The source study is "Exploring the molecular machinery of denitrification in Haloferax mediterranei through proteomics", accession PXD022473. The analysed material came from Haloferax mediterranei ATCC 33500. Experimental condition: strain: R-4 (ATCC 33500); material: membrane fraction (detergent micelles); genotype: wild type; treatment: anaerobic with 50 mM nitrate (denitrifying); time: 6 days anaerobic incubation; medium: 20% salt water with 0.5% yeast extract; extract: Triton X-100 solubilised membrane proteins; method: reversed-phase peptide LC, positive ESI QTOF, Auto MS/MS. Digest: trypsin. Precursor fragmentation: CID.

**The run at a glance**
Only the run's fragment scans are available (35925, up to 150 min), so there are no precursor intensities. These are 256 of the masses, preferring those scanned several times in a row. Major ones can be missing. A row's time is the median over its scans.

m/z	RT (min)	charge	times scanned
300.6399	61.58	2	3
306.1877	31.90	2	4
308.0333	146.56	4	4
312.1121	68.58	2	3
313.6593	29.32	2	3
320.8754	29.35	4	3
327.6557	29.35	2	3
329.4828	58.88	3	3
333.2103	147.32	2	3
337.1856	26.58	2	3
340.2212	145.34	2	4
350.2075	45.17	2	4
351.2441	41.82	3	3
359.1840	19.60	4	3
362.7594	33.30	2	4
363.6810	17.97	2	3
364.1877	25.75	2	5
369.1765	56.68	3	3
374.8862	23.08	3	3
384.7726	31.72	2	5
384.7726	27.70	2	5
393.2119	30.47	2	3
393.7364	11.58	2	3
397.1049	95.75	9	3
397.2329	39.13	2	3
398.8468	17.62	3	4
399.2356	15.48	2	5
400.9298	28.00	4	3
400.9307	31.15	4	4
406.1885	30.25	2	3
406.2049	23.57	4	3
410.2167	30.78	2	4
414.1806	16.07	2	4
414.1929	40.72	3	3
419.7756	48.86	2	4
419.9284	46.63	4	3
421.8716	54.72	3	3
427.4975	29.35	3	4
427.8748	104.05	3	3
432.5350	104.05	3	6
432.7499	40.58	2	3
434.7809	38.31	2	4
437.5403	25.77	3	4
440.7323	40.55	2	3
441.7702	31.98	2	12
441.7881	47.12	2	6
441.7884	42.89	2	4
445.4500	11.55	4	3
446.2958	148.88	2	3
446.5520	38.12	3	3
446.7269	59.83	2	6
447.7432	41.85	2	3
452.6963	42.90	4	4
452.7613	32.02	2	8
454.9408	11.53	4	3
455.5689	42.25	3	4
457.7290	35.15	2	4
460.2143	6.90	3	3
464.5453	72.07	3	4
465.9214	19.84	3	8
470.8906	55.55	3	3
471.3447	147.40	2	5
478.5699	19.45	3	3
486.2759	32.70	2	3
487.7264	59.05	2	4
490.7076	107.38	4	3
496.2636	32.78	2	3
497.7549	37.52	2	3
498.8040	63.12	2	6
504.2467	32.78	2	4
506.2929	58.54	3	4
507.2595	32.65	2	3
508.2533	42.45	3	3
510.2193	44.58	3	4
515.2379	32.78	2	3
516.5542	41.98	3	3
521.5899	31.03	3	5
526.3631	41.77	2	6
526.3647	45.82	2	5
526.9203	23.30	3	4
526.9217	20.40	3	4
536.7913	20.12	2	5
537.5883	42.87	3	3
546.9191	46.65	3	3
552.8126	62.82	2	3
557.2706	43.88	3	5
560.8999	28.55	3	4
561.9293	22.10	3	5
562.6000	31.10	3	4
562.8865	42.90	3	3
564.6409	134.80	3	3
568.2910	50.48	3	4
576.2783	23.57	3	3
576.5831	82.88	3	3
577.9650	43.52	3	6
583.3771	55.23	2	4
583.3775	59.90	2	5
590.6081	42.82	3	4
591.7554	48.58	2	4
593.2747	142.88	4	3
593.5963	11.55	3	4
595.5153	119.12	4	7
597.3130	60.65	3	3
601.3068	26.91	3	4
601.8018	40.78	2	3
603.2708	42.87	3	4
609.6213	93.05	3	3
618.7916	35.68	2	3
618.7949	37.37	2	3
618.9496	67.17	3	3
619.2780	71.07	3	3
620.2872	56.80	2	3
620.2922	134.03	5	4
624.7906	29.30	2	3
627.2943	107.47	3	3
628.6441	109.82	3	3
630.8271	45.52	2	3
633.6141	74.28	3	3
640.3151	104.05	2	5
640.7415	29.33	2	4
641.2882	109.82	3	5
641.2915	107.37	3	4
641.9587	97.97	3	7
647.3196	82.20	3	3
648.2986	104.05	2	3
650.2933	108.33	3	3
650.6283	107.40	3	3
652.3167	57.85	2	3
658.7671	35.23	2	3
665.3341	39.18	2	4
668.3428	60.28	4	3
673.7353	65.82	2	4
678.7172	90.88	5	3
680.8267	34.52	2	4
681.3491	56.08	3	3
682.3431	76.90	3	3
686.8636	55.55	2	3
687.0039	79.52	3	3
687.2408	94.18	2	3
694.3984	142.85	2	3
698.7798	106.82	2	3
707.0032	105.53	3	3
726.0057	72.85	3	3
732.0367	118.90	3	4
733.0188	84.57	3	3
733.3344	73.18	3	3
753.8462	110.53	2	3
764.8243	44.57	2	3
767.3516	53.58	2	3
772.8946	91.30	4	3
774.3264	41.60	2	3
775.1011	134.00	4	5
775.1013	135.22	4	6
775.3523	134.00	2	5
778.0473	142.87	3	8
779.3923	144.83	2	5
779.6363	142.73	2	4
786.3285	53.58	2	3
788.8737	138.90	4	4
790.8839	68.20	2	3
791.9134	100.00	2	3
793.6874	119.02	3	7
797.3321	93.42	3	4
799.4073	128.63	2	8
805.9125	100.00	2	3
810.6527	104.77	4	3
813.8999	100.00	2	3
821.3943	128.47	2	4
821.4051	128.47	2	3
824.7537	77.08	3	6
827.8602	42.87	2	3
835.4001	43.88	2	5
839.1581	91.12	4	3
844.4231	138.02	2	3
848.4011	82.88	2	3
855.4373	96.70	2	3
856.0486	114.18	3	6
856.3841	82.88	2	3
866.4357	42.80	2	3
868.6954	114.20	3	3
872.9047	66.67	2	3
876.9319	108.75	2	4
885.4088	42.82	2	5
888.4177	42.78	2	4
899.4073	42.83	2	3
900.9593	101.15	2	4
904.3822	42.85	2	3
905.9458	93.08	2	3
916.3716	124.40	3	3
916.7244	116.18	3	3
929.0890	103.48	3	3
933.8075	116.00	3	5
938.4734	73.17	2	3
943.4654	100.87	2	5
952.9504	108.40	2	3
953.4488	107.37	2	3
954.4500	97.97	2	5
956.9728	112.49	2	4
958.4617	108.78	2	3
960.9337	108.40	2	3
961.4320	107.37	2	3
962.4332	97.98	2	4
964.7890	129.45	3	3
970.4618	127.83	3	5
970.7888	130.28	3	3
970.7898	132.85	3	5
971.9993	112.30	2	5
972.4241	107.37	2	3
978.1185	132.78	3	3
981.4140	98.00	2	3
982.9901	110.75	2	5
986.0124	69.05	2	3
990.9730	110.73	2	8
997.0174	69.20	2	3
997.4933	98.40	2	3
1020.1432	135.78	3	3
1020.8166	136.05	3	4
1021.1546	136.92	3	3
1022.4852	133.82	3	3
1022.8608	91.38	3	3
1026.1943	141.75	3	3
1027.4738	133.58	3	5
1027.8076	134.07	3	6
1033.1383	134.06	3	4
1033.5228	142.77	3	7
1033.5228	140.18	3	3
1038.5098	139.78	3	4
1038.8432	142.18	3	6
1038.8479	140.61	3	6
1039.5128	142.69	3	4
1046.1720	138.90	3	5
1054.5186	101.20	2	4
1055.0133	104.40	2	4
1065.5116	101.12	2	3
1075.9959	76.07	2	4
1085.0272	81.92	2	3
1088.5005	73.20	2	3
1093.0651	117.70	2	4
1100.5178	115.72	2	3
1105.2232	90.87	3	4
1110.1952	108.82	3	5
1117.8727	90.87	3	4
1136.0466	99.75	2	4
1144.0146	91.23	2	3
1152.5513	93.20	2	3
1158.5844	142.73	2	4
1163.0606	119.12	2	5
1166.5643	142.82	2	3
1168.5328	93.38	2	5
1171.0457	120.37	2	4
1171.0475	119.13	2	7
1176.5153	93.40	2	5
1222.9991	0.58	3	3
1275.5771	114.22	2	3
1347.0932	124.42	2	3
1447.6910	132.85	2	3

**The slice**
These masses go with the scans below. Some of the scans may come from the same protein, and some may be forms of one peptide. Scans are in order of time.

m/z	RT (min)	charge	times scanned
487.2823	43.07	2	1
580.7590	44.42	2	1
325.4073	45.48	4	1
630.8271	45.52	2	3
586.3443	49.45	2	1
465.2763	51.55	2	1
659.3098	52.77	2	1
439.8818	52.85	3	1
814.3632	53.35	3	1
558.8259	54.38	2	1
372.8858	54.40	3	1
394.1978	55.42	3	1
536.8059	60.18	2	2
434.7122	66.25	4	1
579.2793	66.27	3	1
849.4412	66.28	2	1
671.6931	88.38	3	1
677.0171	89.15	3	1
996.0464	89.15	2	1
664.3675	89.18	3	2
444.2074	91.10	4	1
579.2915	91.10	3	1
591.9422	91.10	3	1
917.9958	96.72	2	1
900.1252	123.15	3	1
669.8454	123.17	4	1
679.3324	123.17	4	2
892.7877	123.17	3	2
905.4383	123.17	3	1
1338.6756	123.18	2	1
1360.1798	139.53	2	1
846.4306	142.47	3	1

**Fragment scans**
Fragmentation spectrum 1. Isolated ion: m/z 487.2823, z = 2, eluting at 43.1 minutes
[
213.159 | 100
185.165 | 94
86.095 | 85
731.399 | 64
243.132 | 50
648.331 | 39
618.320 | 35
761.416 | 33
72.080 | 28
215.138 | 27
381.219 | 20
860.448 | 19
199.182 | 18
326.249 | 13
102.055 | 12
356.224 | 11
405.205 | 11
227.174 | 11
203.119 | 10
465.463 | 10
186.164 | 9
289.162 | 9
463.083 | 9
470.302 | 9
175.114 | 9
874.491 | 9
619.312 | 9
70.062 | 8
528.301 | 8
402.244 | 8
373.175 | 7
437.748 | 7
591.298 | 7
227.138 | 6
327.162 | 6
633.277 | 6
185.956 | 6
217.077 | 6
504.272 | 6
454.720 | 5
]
Assignment: VLLGSVTER
Assignment confidence: 0.90
Close rivals: nothing close
Peak labels:
72.08	Imm-V
86.10	Imm-L/I
102.06	Imm-E
185.17	a(2)
199.18	internal LL-CO
213.16	b(2)
227.17	internal LL
326.25	b(3)
381.22	y(7)(2+)
405.21	y(3)
437.75	y(8)(2+)
470.30	b(5)
504.27	y(4)
591.30	y(5)
648.33	y(6)
761.42	y(7)
874.49	y(8)
Probably co-isolated: IEISELNR [z=2] - b(2) 243.13, y(2) 289.16, y(3) 402.24, y(5) 618.32, y(6) 731.40, y(7) 860.45

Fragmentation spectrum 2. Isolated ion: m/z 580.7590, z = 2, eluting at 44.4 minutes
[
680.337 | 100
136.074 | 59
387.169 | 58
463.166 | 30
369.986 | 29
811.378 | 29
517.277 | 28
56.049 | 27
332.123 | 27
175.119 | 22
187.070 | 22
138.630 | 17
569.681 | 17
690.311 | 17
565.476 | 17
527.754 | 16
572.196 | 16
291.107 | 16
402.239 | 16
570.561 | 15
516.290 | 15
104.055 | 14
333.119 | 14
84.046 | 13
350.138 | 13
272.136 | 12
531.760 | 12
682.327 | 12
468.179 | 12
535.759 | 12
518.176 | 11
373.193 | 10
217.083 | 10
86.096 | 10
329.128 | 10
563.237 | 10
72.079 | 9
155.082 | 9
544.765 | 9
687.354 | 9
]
Assignment: EGYMYDLNR
Assignment confidence: 0.99
Close rivals: nothing close
Peak labels:
84.05	Imm-E-H2O
86.10	Imm-L/I
104.06	Imm-M
136.07	Imm-Y
175.12	y(1)
187.07	b(2)
272.14	y(2)-NH3
332.12	b(3)-H2O
350.14	b(3)
402.24	y(3)
463.17	b(4)-H2O
517.28	y(4)
680.34	y(5)
811.38	y(6)

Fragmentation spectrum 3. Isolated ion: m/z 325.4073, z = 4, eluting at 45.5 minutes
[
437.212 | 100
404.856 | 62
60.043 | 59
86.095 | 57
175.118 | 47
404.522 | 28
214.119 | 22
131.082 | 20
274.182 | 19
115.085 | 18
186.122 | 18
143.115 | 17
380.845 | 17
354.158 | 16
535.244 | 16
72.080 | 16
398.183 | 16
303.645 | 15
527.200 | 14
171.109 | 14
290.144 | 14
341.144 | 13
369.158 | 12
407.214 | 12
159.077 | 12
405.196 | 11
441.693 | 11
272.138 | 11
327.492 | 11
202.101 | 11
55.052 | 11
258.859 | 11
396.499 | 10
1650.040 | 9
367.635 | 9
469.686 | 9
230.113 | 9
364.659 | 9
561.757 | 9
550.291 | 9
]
Assignment: SAALEVATEDVR plus a potassium ion in place of a proton (+37.956 Da), site not determined
Assignment confidence: 0.35
Close rivals: nothing close
Peak labels:
60.04	Imm-S
72.08	Imm-V
86.10	Imm-L/I
131.08	a(2)
159.08	b(2)
175.12	y(1)
230.11	b(3)
303.65	y(11)(4+)
364.66	y(6)(2+)
535.24	y(9)(2+)
561.76	y(10)-H2O(2+)

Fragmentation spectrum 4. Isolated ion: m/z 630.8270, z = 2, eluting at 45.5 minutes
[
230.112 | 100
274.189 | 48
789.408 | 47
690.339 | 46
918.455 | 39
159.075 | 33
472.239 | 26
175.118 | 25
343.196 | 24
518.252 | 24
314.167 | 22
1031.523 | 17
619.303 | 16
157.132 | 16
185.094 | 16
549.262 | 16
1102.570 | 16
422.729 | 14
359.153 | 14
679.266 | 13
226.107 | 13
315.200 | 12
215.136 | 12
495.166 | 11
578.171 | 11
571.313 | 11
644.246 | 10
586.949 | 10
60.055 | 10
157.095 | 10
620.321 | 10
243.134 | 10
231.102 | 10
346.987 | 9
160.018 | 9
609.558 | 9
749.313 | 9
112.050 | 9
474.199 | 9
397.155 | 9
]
Assignment: SAALEVATEDVR
Assignment confidence: 0.99
Close rivals: nothing close
Peak labels:
159.08	b(2)
175.12	y(1)
230.11	b(3)
243.13	internal LE
274.19	y(2)
314.17	internal ALE
315.20	a(4)
343.20	b(4)
472.24	b(5)
518.25	y(4)
571.31	b(6)
619.30	y(5)
690.34	y(6)
789.41	y(7)
918.46	y(8)
1031.52	y(9)
1102.57	y(10)

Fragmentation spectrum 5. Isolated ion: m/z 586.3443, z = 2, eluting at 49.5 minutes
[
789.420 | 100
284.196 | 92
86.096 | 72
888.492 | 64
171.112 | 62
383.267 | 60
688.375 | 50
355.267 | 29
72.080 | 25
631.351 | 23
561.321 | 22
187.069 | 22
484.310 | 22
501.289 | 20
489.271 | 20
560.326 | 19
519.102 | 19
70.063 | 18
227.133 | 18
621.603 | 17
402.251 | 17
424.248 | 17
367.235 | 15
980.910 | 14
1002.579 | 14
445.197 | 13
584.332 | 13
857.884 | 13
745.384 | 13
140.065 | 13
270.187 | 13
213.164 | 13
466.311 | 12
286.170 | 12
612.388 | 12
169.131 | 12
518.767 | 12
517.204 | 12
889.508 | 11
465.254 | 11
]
Assignment: VALVTGAASGIGR
Assignment confidence: 0.99
Close rivals: nothing close
Peak labels:
72.08	Imm-V
86.10	Imm-L/I
171.11	b(2)
284.20	b(3)
355.27	a(4)
383.27	b(4)
402.25	y(4)
466.31	b(5)-H2O
484.31	b(5)
489.27	y(5)
501.29	y(11)(2+)
631.35	y(7)
688.38	y(8)
789.42	y(9)
888.49	y(10)

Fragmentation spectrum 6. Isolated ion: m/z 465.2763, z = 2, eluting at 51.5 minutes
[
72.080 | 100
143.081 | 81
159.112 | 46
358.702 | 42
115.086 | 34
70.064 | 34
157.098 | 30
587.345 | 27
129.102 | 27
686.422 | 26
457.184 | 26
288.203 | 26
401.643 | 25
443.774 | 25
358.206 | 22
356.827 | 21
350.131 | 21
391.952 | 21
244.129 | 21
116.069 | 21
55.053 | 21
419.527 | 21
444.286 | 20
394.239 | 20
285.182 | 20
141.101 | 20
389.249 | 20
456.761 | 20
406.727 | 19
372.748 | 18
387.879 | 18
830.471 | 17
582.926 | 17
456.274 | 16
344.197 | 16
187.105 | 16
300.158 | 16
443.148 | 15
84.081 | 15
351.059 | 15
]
Assignment: VGSVGELLR
Assignment confidence: 0.99
Close rivals: nothing close
Peak labels:
72.08	Imm-V
129.10	a(2)
157.10	b(2)
244.13	b(3)
288.20	y(2)
300.16	internal GEL
406.73	y(8)-H2O(2+)
456.27	precursor-H2O(2+)
456.76	precursor-NH3(2+)
587.35	y(5)
686.42	y(6)
830.47	y(8)

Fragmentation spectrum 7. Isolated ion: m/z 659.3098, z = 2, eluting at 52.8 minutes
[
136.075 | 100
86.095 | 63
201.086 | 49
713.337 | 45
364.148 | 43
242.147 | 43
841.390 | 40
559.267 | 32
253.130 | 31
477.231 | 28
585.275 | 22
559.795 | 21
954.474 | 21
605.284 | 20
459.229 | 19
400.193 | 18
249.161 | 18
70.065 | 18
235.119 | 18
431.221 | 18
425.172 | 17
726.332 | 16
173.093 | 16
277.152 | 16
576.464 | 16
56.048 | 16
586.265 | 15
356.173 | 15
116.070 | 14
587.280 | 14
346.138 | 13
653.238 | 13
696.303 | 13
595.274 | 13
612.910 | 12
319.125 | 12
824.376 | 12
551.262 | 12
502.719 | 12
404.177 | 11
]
Assignment: EAYLQQNAFHP
Assignment confidence: 0.90
Close rivals: nothing close
Peak labels:
70.07	Imm-P
86.10	Imm-L/I
116.07	y(1)
136.08	Imm-Y
173.09	a(2)
201.09	b(2)
235.12	y(2)-H2O
242.15	internal LQ
249.16	internal YL-CO
253.13	y(2)
277.15	internal YL
346.14	b(3)-H2O
364.15	b(3)
400.19	y(3)
477.23	b(4)
559.27	y(9)(2+)
585.28	y(5)
587.28	b(5)-H2O
605.28	b(5)
696.30	y(6)-NH3
713.34	y(6)
841.39	y(7)
954.47	y(8)

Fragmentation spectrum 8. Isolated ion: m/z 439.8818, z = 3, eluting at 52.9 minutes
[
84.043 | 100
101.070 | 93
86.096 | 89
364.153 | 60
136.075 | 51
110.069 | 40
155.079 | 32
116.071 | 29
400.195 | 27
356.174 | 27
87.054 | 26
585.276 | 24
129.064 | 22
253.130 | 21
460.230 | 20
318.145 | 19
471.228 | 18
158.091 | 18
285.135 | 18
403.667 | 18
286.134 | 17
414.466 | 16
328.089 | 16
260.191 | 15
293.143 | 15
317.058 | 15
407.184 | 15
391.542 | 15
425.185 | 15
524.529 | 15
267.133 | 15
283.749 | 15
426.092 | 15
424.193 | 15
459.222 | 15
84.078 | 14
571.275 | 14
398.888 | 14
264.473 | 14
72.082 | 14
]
Same neutral mass as scan 7, in a different charge state and at about the same time. Shared peaks include that scan's b(3), y(1), y(2), y(3) and y(5).
Assignment: EAYLQQNAFHP
Assignment confidence: 0.99
Close rivals: nothing close
Peak labels:
84.04	Imm-E-H2O
86.10	Imm-L/I
101.07	Imm-Q
110.07	Imm-H
116.07	y(1)
136.08	Imm-Y
253.13	y(2)
293.14	y(5)(2+)
356.17	internal AFH
364.15	b(3)
400.20	y(3)
459.22	b(4)-H2O
471.23	y(4)
585.28	y(5)

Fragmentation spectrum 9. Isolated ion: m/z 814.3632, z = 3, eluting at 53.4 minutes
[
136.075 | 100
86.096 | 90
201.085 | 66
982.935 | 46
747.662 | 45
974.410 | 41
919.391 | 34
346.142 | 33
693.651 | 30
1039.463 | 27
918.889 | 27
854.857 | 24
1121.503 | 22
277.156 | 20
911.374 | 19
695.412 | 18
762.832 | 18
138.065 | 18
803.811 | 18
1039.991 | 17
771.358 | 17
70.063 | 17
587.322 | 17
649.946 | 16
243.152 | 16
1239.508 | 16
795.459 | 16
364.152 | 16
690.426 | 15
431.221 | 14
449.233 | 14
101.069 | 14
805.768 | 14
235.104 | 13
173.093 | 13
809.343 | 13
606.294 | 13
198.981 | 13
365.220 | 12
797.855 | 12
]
Relative to scan 8, this peptide measures about 1123.44 Da heavier. Shared peaks include scan 8's b(3). Shifted by that mass, divided by the ion's charge: scan 8's y(1) to 1239.51 (y(10) here), y(5)(2+) to 854.86 (y(14)(2+) here).
Assignment: EAYLQQNAFHPTDTYC[Carbamidomethyl]EPEK
Assignment confidence: 0.90
Close rivals: nothing close
Peak labels:
70.06	Imm-P
86.10	Imm-L/I
101.07	Imm-Q
136.08	Imm-Y
173.09	a(2)
201.09	b(2)
235.10	internal AY
346.14	b(3)-H2O
364.15	b(3)
747.66	y(18)(3+)
797.86	y(13)(2+)
854.86	y(14)(2+)
918.89	y(15)(2+)
919.39	y(15)(2+) isotope
974.41	y(16)-NH3(2+)
982.94	y(16)(2+)
1039.46	y(17)(2+)
1239.51	y(10)

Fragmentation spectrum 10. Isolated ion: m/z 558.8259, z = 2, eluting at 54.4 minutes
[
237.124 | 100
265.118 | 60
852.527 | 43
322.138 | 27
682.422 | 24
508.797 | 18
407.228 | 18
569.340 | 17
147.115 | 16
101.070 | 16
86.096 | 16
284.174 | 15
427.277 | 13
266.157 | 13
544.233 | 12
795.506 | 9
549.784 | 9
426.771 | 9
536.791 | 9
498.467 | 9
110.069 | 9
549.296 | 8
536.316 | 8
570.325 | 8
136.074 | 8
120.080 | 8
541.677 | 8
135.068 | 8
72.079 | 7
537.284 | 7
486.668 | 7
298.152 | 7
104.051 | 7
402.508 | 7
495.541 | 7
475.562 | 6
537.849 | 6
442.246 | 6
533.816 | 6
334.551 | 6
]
Assignment: TYGILTAIHK
Assignment confidence: 0.99
Close rivals: nothing close
Peak labels:
86.10	Imm-L/I
110.07	Imm-H
136.07	Imm-Y
147.12	y(1)
237.12	a(2)
265.12	b(2)
284.17	y(2)
322.14	b(3)
426.77	y(8)(2+)
569.34	y(5)
682.42	y(6)
795.51	y(7)
852.53	y(8)

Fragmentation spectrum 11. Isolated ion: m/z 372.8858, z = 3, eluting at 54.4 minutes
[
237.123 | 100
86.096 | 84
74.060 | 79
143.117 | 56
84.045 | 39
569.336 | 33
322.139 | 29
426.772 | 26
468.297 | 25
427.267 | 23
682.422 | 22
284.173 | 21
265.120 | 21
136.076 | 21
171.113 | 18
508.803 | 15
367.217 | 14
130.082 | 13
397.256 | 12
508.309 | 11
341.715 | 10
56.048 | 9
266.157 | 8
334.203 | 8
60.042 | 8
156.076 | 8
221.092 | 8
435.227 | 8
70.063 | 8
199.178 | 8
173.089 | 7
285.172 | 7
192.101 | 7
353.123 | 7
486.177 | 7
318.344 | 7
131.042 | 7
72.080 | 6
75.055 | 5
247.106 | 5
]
The same neutral mass as scan 10, in a different charge state and at about the same time. The peaks in common include that scan's b(2), b(3), y(2), y(5), y(6) and y(8)(2+).
Assignment: TYGILTAIHK
Assignment confidence: 0.99
Close rivals: nothing close
Peak labels:
74.06	y(1)(2+)
86.10	Imm-L/I
136.08	Imm-Y
143.12	internal GI-CO
171.11	internal GI
221.09	internal YG
237.12	a(2)
247.11	b(2)-H2O
265.12	b(2)
284.17	y(2)
285.17	y(5)(2+)
322.14	b(3)
341.72	y(6)(2+)
367.22	precursor-NH3(3+)
397.26	y(3)
426.77	y(8)(2+)
435.23	b(4)
468.30	y(4)
508.31	y(9)(2+)
569.34	y(5)
682.42	y(6)

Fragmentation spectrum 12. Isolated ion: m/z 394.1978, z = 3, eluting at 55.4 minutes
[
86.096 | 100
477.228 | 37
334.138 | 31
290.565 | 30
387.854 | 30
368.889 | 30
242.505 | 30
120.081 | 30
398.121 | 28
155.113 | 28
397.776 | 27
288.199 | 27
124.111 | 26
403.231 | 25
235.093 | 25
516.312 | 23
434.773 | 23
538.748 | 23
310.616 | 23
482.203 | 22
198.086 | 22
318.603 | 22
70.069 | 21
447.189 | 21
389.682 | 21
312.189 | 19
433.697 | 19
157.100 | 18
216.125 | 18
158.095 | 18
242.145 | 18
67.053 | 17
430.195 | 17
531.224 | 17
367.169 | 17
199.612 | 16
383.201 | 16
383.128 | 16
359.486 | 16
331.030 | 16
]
Assignment: unidentified

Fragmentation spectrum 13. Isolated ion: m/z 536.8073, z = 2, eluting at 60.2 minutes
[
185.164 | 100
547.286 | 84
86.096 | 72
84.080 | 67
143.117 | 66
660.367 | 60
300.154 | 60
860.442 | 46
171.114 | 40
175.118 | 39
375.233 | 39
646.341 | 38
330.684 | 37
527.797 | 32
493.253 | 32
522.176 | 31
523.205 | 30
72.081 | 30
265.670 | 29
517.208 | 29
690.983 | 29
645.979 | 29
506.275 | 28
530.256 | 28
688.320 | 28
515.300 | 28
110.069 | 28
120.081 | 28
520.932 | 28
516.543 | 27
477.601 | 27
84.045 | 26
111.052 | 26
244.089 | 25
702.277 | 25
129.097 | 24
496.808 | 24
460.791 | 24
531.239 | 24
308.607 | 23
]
Assignment: GIEIIGDVTR
Assignment confidence: 0.99
Close rivals: nothing close
Peak labels:
72.08	Imm-V
84.05	Imm-E-H2O
86.10	Imm-L/I
143.12	a(2)
171.11	b(2)
175.12	y(1)
300.15	b(3)
330.68	y(6)(2+)
375.23	y(3)
527.80	precursor-H2O(2+)
530.26	y(5)-NH3
547.29	y(5)
660.37	y(6)

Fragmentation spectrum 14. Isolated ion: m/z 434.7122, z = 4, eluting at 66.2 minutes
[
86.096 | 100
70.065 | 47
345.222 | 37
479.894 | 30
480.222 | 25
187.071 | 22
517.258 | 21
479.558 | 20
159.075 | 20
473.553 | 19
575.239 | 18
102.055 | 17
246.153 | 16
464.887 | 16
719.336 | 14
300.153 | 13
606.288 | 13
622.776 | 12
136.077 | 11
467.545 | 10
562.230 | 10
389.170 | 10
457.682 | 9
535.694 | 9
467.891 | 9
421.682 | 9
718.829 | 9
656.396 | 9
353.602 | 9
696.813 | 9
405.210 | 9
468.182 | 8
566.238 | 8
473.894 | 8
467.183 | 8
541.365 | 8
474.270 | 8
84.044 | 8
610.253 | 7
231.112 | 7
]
Assignment: DALPEDQQLTLEVAR + a potassium ion in place of a proton (+37.956 Da) (site open)
Assignment confidence: 0.40
Close rivals: nothing close
Peak labels:
70.07	Imm-P
84.04	Imm-E-H2O
86.10	Imm-L/I
102.06	Imm-E
159.08	a(2)
187.07	b(2)
246.15	y(2)
300.15	b(3)
345.22	y(3)
474.27	y(4)
718.83	y(12)(2+)
719.34	y(12)(2+) isotope

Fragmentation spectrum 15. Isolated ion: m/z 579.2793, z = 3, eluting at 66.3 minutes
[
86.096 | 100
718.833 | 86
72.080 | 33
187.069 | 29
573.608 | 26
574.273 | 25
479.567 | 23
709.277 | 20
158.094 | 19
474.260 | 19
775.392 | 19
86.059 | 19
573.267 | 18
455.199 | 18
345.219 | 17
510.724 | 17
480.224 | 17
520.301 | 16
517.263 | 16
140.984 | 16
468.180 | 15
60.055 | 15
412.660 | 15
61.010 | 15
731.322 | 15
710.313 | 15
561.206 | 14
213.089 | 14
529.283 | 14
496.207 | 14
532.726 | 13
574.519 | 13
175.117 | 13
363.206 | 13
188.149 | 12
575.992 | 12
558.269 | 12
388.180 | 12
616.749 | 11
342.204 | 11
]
Assignment: DALPEDQQLTLEVAR with a calcium ion in place of two protons (+37.947 Da); the site is not settled
Assignment confidence: 0.40
Close rivals: nothing close
Peak labels:
72.08	Imm-V
86.10	Imm-L/I
175.12	y(1)
187.07	b(2)
345.22	y(3)
474.26	y(4)
573.27	precursor-H2O(3+)
710.31	y(12)-NH3(2+)
718.83	y(12)(2+)

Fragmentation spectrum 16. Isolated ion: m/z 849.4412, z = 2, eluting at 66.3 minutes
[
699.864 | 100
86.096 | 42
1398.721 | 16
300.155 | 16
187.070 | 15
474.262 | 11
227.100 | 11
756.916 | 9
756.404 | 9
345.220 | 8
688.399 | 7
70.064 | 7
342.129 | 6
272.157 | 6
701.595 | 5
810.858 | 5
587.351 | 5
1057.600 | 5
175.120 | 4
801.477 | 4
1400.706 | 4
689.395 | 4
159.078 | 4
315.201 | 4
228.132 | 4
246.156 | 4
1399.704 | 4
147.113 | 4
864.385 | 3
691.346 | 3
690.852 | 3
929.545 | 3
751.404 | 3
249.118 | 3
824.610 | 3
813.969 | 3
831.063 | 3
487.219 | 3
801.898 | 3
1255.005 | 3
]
Assignment: DALPEDQQLTLEVAR
Assignment confidence: 0.99
Close rivals: nothing close
Peak labels:
70.06	Imm-P
86.10	Imm-L/I
159.08	a(2)
175.12	y(1)
187.07	b(2)
227.10	internal PE
246.16	y(2)
272.16	a(3)
300.16	b(3)
342.13	internal PED
345.22	y(3)
474.26	y(4)
587.35	y(5)
688.40	y(6)
690.85	y(12)-H2O(2+)
691.35	y(12)-NH3(2+)
699.86	y(12)(2+)
756.40	y(13)(2+)
801.48	y(7)
929.55	y(8)
1057.60	y(9)
1398.72	y(12)

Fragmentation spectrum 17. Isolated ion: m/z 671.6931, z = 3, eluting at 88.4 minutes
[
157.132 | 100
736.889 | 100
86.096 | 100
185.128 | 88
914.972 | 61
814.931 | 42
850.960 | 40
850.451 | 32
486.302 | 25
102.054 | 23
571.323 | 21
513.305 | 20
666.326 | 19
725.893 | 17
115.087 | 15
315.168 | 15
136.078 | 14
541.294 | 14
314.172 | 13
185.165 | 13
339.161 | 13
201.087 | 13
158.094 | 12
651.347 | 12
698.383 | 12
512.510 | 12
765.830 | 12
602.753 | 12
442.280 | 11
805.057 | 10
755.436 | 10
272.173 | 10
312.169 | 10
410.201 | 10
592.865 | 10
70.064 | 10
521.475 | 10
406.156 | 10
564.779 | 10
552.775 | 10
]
Assignment: ALEAGVPVEEIQAIEAVPR with a sodium ion in place of a proton (+21.982 Da) (unlocalised)
Assignment confidence: 0.40
Close rivals: nothing close
Peak labels:
70.06	Imm-P
86.10	Imm-L/I
102.05	Imm-E
157.13	a(2)
158.09	y(1)-NH3
185.13	b(2)
201.09	internal EA
272.17	y(2)
314.17	b(3)
442.28	y(4)
513.31	a(6)
541.29	b(6)
571.32	y(5)
736.89	y(13)(2+)
755.44	y(7)
814.93	y(15)(2+)
850.45	y(16)(2+)
850.96	y(16)(2+) isotope
914.97	y(17)(2+)

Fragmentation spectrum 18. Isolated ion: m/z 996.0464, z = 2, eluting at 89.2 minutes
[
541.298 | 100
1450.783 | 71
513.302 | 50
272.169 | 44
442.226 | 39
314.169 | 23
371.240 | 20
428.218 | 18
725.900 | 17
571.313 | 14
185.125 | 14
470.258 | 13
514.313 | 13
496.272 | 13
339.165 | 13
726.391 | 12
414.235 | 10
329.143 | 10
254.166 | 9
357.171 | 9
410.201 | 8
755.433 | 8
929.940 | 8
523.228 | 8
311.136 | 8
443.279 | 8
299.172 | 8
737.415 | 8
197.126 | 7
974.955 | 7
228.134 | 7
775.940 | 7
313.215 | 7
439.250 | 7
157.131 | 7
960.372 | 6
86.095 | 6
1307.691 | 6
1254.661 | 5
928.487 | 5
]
Assignment: ALEAGVPVEEIQAIEAVPR
Assignment confidence: 0.99
Close rivals: nothing close
Peak labels:
86.10	Imm-L/I
157.13	a(2)
185.13	b(2)
197.13	internal VP
228.13	internal AGV
272.17	y(2)
314.17	b(3)
371.24	y(3)
414.24	a(5)
442.23	b(5)
513.30	a(6)
541.30	b(6)
571.31	y(5)
725.90	y(13)(2+)
737.42	b(8)
755.43	y(7)
1254.66	y(11)
1307.69	b(13)
1450.78	y(13)

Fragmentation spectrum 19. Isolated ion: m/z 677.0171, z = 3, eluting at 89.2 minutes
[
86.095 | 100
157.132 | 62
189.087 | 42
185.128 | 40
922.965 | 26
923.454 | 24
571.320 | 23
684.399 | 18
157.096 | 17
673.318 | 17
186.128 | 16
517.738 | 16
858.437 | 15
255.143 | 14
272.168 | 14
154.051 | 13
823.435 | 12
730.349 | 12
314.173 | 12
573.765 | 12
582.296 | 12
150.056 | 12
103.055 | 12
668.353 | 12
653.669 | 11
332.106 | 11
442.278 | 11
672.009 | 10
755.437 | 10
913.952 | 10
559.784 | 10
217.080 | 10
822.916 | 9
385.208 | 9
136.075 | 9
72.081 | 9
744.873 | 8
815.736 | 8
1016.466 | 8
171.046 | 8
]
Compared with scan 18, this peptide measures about 37.95 Da heavier. Recurring here: scan 18's b(2), b(3), y(2), y(5) and y(7). Shifted by that mass, divided by the ion's charge: that scan's y(13)(2+) to 744.87.
Assignment: ALEAGVPVEEIQAIEAVPR with a calcium ion in place of two protons (+37.947 Da); the site is not settled
Assignment confidence: 0.90
Close rivals: nothing close
Peak labels:
72.08	Imm-V
86.10	Imm-L/I
157.10	internal GV
157.13	a(2)
185.13	b(2)
255.14	y(2)-NH3
272.17	y(2)
314.17	b(3)
385.21	b(4)
442.28	y(4)
571.32	y(5)
582.30	y(10)(2+)
684.40	y(6)
744.87	y(13)(2+)
755.44	y(7)
822.92	y(15)(2+)
858.44	y(16)(2+)
913.95	y(17)-H2O(2+)
922.97	y(17)(2+)

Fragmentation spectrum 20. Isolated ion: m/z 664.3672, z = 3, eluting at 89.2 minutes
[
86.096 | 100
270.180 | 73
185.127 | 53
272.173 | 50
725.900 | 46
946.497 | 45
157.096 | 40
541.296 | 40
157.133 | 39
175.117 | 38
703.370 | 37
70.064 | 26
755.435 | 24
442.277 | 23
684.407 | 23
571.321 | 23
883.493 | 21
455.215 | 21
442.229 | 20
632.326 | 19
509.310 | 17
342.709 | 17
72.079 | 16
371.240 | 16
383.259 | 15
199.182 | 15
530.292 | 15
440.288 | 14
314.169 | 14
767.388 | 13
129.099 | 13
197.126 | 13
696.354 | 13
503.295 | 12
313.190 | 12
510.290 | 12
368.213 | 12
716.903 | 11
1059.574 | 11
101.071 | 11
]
The same neutral mass as scan 18, at another charge and at about the same time. Shared peaks include scan 18's b(3), b(5), b(6), y(2), y(3), y(5), y(7) and y(13)(2+).
Assignment: ALEAGVPVEEIQAIEAVPR
Assignment confidence: 0.99
Close rivals: nothing close
Peak labels:
70.06	Imm-P
72.08	Imm-V
86.10	Imm-L/I
101.07	Imm-Q
157.10	internal GV
157.13	a(2)
175.12	y(1)
185.13	b(2)
272.17	y(2)
314.17	b(3)
342.71	y(6)(2+)
371.24	y(3)
442.23	b(5)
442.28	y(4)
455.22	internal PVEE
541.30	b(6)
571.32	y(5)
684.41	y(6)
696.35	internal PVEEIQ
716.90	y(13)-H2O(2+)
725.90	y(13)(2+)
755.44	y(7)
883.49	y(8)

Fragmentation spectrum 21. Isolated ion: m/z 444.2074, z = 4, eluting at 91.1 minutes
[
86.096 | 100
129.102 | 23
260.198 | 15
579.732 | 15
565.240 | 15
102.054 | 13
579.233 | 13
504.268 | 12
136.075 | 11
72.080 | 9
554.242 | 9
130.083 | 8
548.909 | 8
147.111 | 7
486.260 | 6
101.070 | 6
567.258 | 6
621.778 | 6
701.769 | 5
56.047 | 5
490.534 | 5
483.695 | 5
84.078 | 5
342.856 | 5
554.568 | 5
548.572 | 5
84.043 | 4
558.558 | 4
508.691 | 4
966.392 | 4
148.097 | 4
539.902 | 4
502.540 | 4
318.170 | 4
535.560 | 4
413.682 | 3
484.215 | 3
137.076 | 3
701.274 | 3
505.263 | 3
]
Assignment: IGVQEDWGAYIEDLK with a calcium ion in place of two protons (+37.947 Da); the site is not settled
Assignment confidence: 0.40
Close rivals: nothing close
Peak labels:
72.08	Imm-V
84.04	Imm-E-H2O
86.10	Imm-L/I
101.07	Imm-Q
102.05	Imm-E
129.10	y(1)-H2O
136.08	Imm-Y
137.08	Imm-Y isotope
147.11	y(1)
260.20	y(2)
486.26	y(4)-H2O
504.27	y(4)
565.24	b(5)

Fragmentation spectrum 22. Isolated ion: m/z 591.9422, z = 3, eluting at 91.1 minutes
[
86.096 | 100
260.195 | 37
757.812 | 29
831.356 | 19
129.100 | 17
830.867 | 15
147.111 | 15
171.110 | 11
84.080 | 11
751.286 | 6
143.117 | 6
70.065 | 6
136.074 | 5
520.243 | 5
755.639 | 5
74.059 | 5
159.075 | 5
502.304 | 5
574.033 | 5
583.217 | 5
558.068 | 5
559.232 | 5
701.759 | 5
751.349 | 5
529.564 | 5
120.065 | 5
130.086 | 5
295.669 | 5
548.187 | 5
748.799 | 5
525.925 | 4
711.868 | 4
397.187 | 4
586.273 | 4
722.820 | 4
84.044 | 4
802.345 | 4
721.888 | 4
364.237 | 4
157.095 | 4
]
Assignment: IGVQEDWGAYIEDLK, carrying a potassium ion in place of a proton (+37.956 Da) at an undetermined site
Assignment confidence: 0.25
Close rivals: nothing close
Peak labels:
74.06	y(1)(2+)
84.04	Imm-E-H2O
84.08	Imm-K-NH3
86.10	Imm-L/I
129.10	y(1)-H2O
130.09	y(1)-NH3
136.07	Imm-Y
143.12	a(2)
147.11	y(1)
157.10	internal GV
171.11	b(2)
260.20	y(2)
586.27	precursor-NH3(3+)
802.35	y(13)(2+)
830.87	y(14)(2+)

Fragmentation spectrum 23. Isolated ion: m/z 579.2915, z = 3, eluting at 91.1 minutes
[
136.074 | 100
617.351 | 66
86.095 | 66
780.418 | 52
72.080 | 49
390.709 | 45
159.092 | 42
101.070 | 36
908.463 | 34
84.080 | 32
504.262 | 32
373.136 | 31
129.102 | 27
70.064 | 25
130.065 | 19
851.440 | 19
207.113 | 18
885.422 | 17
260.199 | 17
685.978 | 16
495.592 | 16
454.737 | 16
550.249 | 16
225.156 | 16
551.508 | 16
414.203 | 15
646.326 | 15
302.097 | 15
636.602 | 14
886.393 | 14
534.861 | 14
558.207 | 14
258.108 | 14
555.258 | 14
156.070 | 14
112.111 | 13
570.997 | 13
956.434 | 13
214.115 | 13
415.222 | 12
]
Assignment: IGVQEDWGAYIEDLK
Assignment confidence: 0.90
Close rivals: nothing close
Peak labels:
72.08	Imm-V
84.08	Imm-K-NH3
86.10	Imm-L/I
101.07	Imm-Q
129.10	y(1)-H2O
136.07	Imm-Y
159.09	Imm-W
258.11	internal QE
260.20	y(2)
373.14	internal QED
390.71	y(6)(2+)
454.74	y(8)(2+)
504.26	y(4)
617.35	y(5)
780.42	y(6)
851.44	y(7)
885.42	b(8)
908.46	y(8)
956.43	b(9)

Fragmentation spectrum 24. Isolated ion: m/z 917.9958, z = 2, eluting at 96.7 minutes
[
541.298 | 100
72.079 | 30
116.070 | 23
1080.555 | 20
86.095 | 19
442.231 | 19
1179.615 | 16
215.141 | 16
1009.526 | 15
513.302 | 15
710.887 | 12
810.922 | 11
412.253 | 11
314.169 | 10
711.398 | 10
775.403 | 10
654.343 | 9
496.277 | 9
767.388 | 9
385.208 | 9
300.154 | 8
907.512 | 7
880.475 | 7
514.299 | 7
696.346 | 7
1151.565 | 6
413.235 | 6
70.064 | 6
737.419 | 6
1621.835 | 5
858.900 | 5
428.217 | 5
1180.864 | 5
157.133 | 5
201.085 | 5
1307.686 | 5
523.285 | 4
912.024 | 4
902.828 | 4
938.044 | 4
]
Relative to scan 18, the neutral mass is about 156.10 Da lighter. Shared peaks include scan 18's b(3), b(5), b(6), b(8) and b(13). Moved by the same mass: that scan's y(2) to 116.07 (y(1) here), y(3) to 215.14 (y(2) here).
Assignment: ALEAGVPVEEIQAIEAVP
Assignment confidence: 0.90
Close rivals: nothing close
Peak labels:
70.06	Imm-P
72.08	Imm-V
86.10	Imm-L/I
116.07	y(1)
157.13	a(2)
201.09	internal EA
215.14	y(2)
300.15	internal EAV
314.17	b(3)
385.21	b(4)
442.23	b(5)
513.30	a(6)
523.29	b(6)-H2O
541.30	b(6)
737.42	b(8)
1080.56	y(10)-H2O
1179.62	y(11)-H2O
1307.69	b(13)

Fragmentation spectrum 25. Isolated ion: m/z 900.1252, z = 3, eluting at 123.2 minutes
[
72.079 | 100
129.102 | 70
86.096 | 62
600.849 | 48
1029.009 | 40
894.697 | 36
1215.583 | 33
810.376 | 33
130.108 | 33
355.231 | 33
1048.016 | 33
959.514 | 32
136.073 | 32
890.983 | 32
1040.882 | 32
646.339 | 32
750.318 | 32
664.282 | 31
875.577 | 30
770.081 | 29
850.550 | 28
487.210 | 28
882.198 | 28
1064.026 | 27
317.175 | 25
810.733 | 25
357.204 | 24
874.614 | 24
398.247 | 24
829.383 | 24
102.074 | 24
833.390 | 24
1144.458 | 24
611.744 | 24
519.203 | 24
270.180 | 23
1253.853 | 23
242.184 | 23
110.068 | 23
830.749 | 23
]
Assignment: IGVQEDWGAYIEDLKAEITEQLR plus a sodium ion in place of a proton (+21.982 Da), site not determined
Assignment confidence: 0.40
Close rivals: nothing close
Peak labels:
72.08	Imm-V
86.10	Imm-L/I
136.07	Imm-Y
242.18	a(3)
270.18	b(3)
398.25	y(3)-H2O
600.85	y(10)(2+)
810.38	b(7)-H2O
959.51	y(8)
1029.01	y(17)(2+)

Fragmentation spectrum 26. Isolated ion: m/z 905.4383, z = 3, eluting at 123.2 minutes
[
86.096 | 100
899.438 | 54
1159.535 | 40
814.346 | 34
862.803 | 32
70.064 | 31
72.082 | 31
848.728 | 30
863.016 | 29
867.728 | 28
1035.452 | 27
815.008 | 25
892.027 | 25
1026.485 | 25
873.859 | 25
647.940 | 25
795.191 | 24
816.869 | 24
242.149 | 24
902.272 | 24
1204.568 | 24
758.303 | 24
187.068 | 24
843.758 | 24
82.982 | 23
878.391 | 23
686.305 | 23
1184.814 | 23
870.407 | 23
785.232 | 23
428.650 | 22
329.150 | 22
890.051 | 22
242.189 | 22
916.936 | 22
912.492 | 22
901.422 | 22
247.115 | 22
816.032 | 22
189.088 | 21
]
Assignment: DGEEESFPPTVEVPKSFIREHER
Assignment confidence: 0.20
Close rivals: IGVQEDWGAYIEDLKAEITEQLR plus a calcium ion in place of two protons (+37.947 Da), site not determined, 0.10
Peak labels for the leading candidate:
70.06	Imm-P
72.08	Imm-V
86.10	Imm-L/I
899.44	precursor-H2O(3+)
912.49	y(15)(2+)

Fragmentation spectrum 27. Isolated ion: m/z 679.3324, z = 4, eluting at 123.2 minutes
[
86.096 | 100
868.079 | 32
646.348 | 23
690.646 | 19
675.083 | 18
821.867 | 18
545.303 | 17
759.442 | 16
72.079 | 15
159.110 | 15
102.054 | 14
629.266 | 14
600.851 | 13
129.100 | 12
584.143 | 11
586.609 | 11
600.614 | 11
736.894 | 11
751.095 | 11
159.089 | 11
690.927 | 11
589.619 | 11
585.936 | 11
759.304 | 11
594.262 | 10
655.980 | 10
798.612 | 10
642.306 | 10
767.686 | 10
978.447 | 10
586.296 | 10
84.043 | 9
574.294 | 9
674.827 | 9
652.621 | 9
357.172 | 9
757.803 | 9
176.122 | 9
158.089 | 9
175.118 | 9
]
Assignment: IGVQEDWGAYIEDLKAEITEQLR with a calcium ion in place of two protons (+37.947 Da) (unlocalised)
Assignment confidence: 0.40
Close rivals: nothing close
Peak labels:
72.08	Imm-V
84.04	Imm-E-H2O
86.10	Imm-L/I
102.05	Imm-E
158.09	y(1)-NH3
159.09	Imm-W
175.12	y(1)
545.30	y(4)
600.85	y(10)(2+)
646.35	y(5)
674.83	precursor-H2O(4+)
675.08	precursor-NH3(4+)
759.44	y(6)
978.45	b(17)(2+)

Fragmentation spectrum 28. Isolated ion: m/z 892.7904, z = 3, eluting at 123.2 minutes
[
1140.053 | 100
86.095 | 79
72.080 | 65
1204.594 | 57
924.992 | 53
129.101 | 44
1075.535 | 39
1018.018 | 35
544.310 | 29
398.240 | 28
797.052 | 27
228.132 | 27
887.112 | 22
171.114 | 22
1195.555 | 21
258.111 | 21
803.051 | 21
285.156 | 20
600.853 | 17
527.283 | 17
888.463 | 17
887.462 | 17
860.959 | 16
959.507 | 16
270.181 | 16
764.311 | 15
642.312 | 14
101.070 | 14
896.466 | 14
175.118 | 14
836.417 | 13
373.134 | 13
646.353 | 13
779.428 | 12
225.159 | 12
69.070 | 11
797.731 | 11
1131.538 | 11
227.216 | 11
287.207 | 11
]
Assignment: IGVQEDWGAYIEDLKAEITEQLR
Assignment confidence: 0.99
Close rivals: nothing close
Peak labels:
72.08	Imm-V
86.10	Imm-L/I
101.07	Imm-Q
171.11	b(2)
175.12	y(1)
228.13	internal VQ
258.11	internal QE
270.18	b(3)
285.16	internal GVQ
373.13	internal QED
398.24	b(4)
527.28	b(5)
544.31	y(9)(2+)
600.85	y(10)(2+)
642.31	b(6)
646.35	y(5)
779.43	y(13)(2+)
860.96	y(14)(2+)
887.11	precursor-NH3(3+)
887.46	y(15)-H2O(2+)
888.46	y(7)
896.47	y(15)(2+)
924.99	y(16)(2+)
959.51	y(8)
1018.02	y(17)(2+)
1075.54	y(18)(2+)
1131.54	y(19)-NH3(2+)
1140.05	y(19)(2+)

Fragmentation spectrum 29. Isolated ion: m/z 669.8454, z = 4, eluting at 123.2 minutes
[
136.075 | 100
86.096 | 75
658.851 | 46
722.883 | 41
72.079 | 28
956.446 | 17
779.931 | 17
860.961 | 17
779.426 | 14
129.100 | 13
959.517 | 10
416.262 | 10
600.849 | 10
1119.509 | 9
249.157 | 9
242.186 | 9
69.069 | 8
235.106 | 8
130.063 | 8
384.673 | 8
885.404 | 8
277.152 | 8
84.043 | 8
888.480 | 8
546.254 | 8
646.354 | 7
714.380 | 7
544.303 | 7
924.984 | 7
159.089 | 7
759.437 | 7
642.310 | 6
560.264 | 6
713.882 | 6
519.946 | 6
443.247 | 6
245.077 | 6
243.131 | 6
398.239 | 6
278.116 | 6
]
Same neutral mass as scan 28, in a different charge state and at about the same time. The peaks in common include that scan's y(5), y(7), y(8), y(9)(2+), y(10)(2+), y(13)(2+), y(14)(2+) and y(16)(2+).
Assignment: IGVQEDWGAYIEDLKAEITEQLR
Assignment confidence: 0.99
Close rivals: nothing close
Peak labels:
72.08	Imm-V
84.04	Imm-E-H2O
86.10	Imm-L/I
136.08	Imm-Y
159.09	Imm-W
235.11	internal AY
242.19	a(3)
245.08	internal ED
277.15	internal YI
398.24	b(4)
416.26	y(3)
519.95	y(13)(3+)
544.30	y(9)(2+)
600.85	y(10)(2+)
642.31	b(6)
646.35	y(5)
713.88	y(12)-H2O(2+)
714.38	y(12)-NH3(2+)
722.88	y(12)(2+)
759.44	y(6)
779.43	y(13)(2+)
779.93	y(13)(2+) isotope
860.96	y(14)(2+)
885.40	b(8)
888.48	y(7)
924.98	y(16)(2+)
956.45	b(9)
959.52	y(8)
1119.51	b(10)

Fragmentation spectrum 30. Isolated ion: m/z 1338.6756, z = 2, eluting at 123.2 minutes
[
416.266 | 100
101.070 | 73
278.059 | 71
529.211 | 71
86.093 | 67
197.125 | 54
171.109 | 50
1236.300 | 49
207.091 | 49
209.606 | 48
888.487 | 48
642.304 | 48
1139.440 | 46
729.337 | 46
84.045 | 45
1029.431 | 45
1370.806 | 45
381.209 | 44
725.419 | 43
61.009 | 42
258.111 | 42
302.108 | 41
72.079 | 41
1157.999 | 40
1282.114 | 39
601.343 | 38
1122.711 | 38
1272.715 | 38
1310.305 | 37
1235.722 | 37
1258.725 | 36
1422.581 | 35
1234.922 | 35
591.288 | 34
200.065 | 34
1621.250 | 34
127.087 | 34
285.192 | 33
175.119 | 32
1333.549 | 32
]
The same neutral mass as scan 29, at another charge and at about the same time. Shared peaks include scan 29's b(6), y(3) and y(7).
Assignment: IGVQEDWGAYIEDLKAEITEQLR
Assignment confidence: 0.60
Close rivals: nothing close
Peak labels:
72.08	Imm-V
84.05	Imm-E-H2O
101.07	Imm-Q
175.12	y(1)
381.21	b(4)-NH3
416.27	y(3)
642.30	b(6)
888.49	y(7)
1282.11	y(22)(2+)

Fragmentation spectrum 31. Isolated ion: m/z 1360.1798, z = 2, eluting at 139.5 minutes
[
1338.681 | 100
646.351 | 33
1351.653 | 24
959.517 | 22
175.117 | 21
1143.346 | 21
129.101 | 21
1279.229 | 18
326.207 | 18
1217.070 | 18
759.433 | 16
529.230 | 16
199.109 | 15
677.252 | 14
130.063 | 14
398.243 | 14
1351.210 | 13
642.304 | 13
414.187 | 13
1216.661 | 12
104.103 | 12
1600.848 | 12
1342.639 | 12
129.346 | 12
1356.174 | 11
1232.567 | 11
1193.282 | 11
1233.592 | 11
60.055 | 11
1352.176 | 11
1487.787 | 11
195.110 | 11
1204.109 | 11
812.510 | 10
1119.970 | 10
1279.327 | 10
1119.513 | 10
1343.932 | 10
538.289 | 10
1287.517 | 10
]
Assignment: IGVQEDWGAYIEDLK[Carbamyl]AEITEQLR
Assignment confidence: 0.40
Close rivals: nothing close
Peak labels:
175.12	y(1)
398.24	b(4)
642.30	b(6)
646.35	y(5)
759.43	y(6)
959.52	y(8)
1119.51	b(10)
1217.07	y(20)-NH3(2+)
1351.65	precursor-NH3(2+)
1487.79	y(12)
1600.85	y(13)

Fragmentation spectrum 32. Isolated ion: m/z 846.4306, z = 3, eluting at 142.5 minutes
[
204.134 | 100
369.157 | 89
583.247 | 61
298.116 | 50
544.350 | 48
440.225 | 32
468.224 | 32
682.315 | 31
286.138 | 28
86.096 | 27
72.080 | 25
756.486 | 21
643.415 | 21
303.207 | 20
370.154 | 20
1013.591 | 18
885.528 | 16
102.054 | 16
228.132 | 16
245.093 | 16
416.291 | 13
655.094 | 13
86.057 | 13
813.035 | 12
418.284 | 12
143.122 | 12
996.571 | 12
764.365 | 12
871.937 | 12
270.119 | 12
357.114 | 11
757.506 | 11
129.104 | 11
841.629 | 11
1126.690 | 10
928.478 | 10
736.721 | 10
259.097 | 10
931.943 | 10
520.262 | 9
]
Assignment: [Gln->pyro-Glu]-QWAVDVLDEENELQEIVQLVGK
Assignment confidence: 0.99
Close rivals: nothing close
Peak labels:
72.08	Imm-V
86.10	Imm-L/I
102.05	Imm-E
204.13	y(2)
228.13	internal VQ
270.12	a(2)
286.14	internal AVD
298.12	b(2)
303.21	y(3)
369.16	b(3)
416.29	y(4)
440.23	a(4)
468.22	b(4)
544.35	y(5)
583.25	b(5)
643.42	y(6)
682.32	b(6)
756.49	y(7)
871.94	y(15)(2+)
885.53	y(8)
928.48	y(16)(2+)
996.57	y(9)-NH3
1013.59	y(9)
1126.69	y(10)

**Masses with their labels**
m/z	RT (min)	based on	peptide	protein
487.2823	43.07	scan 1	VLLGSVTER	usp1
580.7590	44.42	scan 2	EGYMYDLNR	petD
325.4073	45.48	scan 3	SAALEVATEDVR plus a potassium ion in place of a proton (+37.956 Da), site not determined (only a guess)	fabG3, if the peptide is right
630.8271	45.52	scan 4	SAALEVATEDVR	fabG3
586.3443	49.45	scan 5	VALVTGAASGIGR	fabG3
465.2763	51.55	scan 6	VGSVGELLR	tpa06
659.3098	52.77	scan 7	EAYLQQNAFHP	atpA
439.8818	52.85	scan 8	EAYLQQNAFHP	atpA
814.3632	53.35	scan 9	EAYLQQNAFHPTDTYC[Carbamidomethyl]EPEK	atpA
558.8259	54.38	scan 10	TYGILTAIHK	atpA
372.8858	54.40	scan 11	TYGILTAIHK	atpA
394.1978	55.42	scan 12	unlabelled	-
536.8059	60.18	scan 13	GIEIIGDVTR	usp1
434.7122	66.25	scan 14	DALPEDQQLTLEVAR and a potassium ion in place of a proton (+37.956 Da), position not fixed by the fragments (only a guess)	atpA, if the peptide is right
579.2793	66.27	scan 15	DALPEDQQLTLEVAR with a calcium ion in place of two protons (+37.947 Da) (unlocalised) (only a guess)	atpA, if the peptide is right
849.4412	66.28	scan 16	DALPEDQQLTLEVAR	atpA
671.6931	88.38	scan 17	ALEAGVPVEEIQAIEAVPR with a sodium ion in place of a proton (+21.982 Da) (unlocalised) (only a guess)	atpA, if the peptide is right
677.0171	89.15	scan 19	ALEAGVPVEEIQAIEAVPR, carrying a calcium ion in place of two protons (+37.947 Da) at an undetermined site	atpA
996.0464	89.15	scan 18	ALEAGVPVEEIQAIEAVPR	atpA
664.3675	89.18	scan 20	ALEAGVPVEEIQAIEAVPR	atpA
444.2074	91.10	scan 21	IGVQEDWGAYIEDLK + a calcium ion in place of two protons (+37.947 Da) (site open) (only a guess)	atpA, if the peptide is right
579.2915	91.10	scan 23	IGVQEDWGAYIEDLK	atpA
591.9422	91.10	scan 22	IGVQEDWGAYIEDLK plus a potassium ion in place of a proton (+37.956 Da), site not determined (only a guess)	atpA, if the peptide is right
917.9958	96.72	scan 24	ALEAGVPVEEIQAIEAVP	atpA
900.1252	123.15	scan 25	IGVQEDWGAYIEDLKAEITEQLR with a sodium ion in place of a proton (+21.982 Da); the site is not settled (only a guess)	atpA, if the peptide is right
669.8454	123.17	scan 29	IGVQEDWGAYIEDLKAEITEQLR	atpA
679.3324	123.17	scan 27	IGVQEDWGAYIEDLKAEITEQLR, carrying a calcium ion in place of two protons (+37.947 Da) at an undetermined site (only a guess)	atpA, if the peptide is right
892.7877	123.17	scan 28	IGVQEDWGAYIEDLKAEITEQLR	atpA
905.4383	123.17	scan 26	DGEEESFPPTVEVPKSFIREHER (only a guess)	-
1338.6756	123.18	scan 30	IGVQEDWGAYIEDLKAEITEQLR (uncertain)	atpA, if the peptide is right
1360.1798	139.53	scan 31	IGVQEDWGAYIEDLK[Carbamyl]AEITEQLR (only a guess)	atpA, if the peptide is right
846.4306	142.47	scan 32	[Gln->pyro-Glu]-QWAVDVLDEENELQEIVQLVGK	atpA

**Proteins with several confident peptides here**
- Scans 1 and 13: 2 peptides of Universal stress protein (usp1, I3R429). These scans cover residues 76-85 and 117-125 of its 141 residues.
- Scans 4 and 5: 2 peptides of 3-oxoacyl-ACP reductase (fabG3, I3R4S0). These scans cover residues 8-20 and 169-180 of its 252 residues. Scan 3 may belong here too.
- Scans 7, 8, 9, 10, 11, 16, 18, 19, 20, 23, 24, 28, 29 and 32: 9 peptides of A-type ATP synthase subunit A (atpA, I3R1D1). These scans cover residues 462-498, 502-531, 539-557 and 561-583 of its 586 residues. Scans 14, 15, 17, 21, 22, 25, 27, 30 and 31 may belong here too.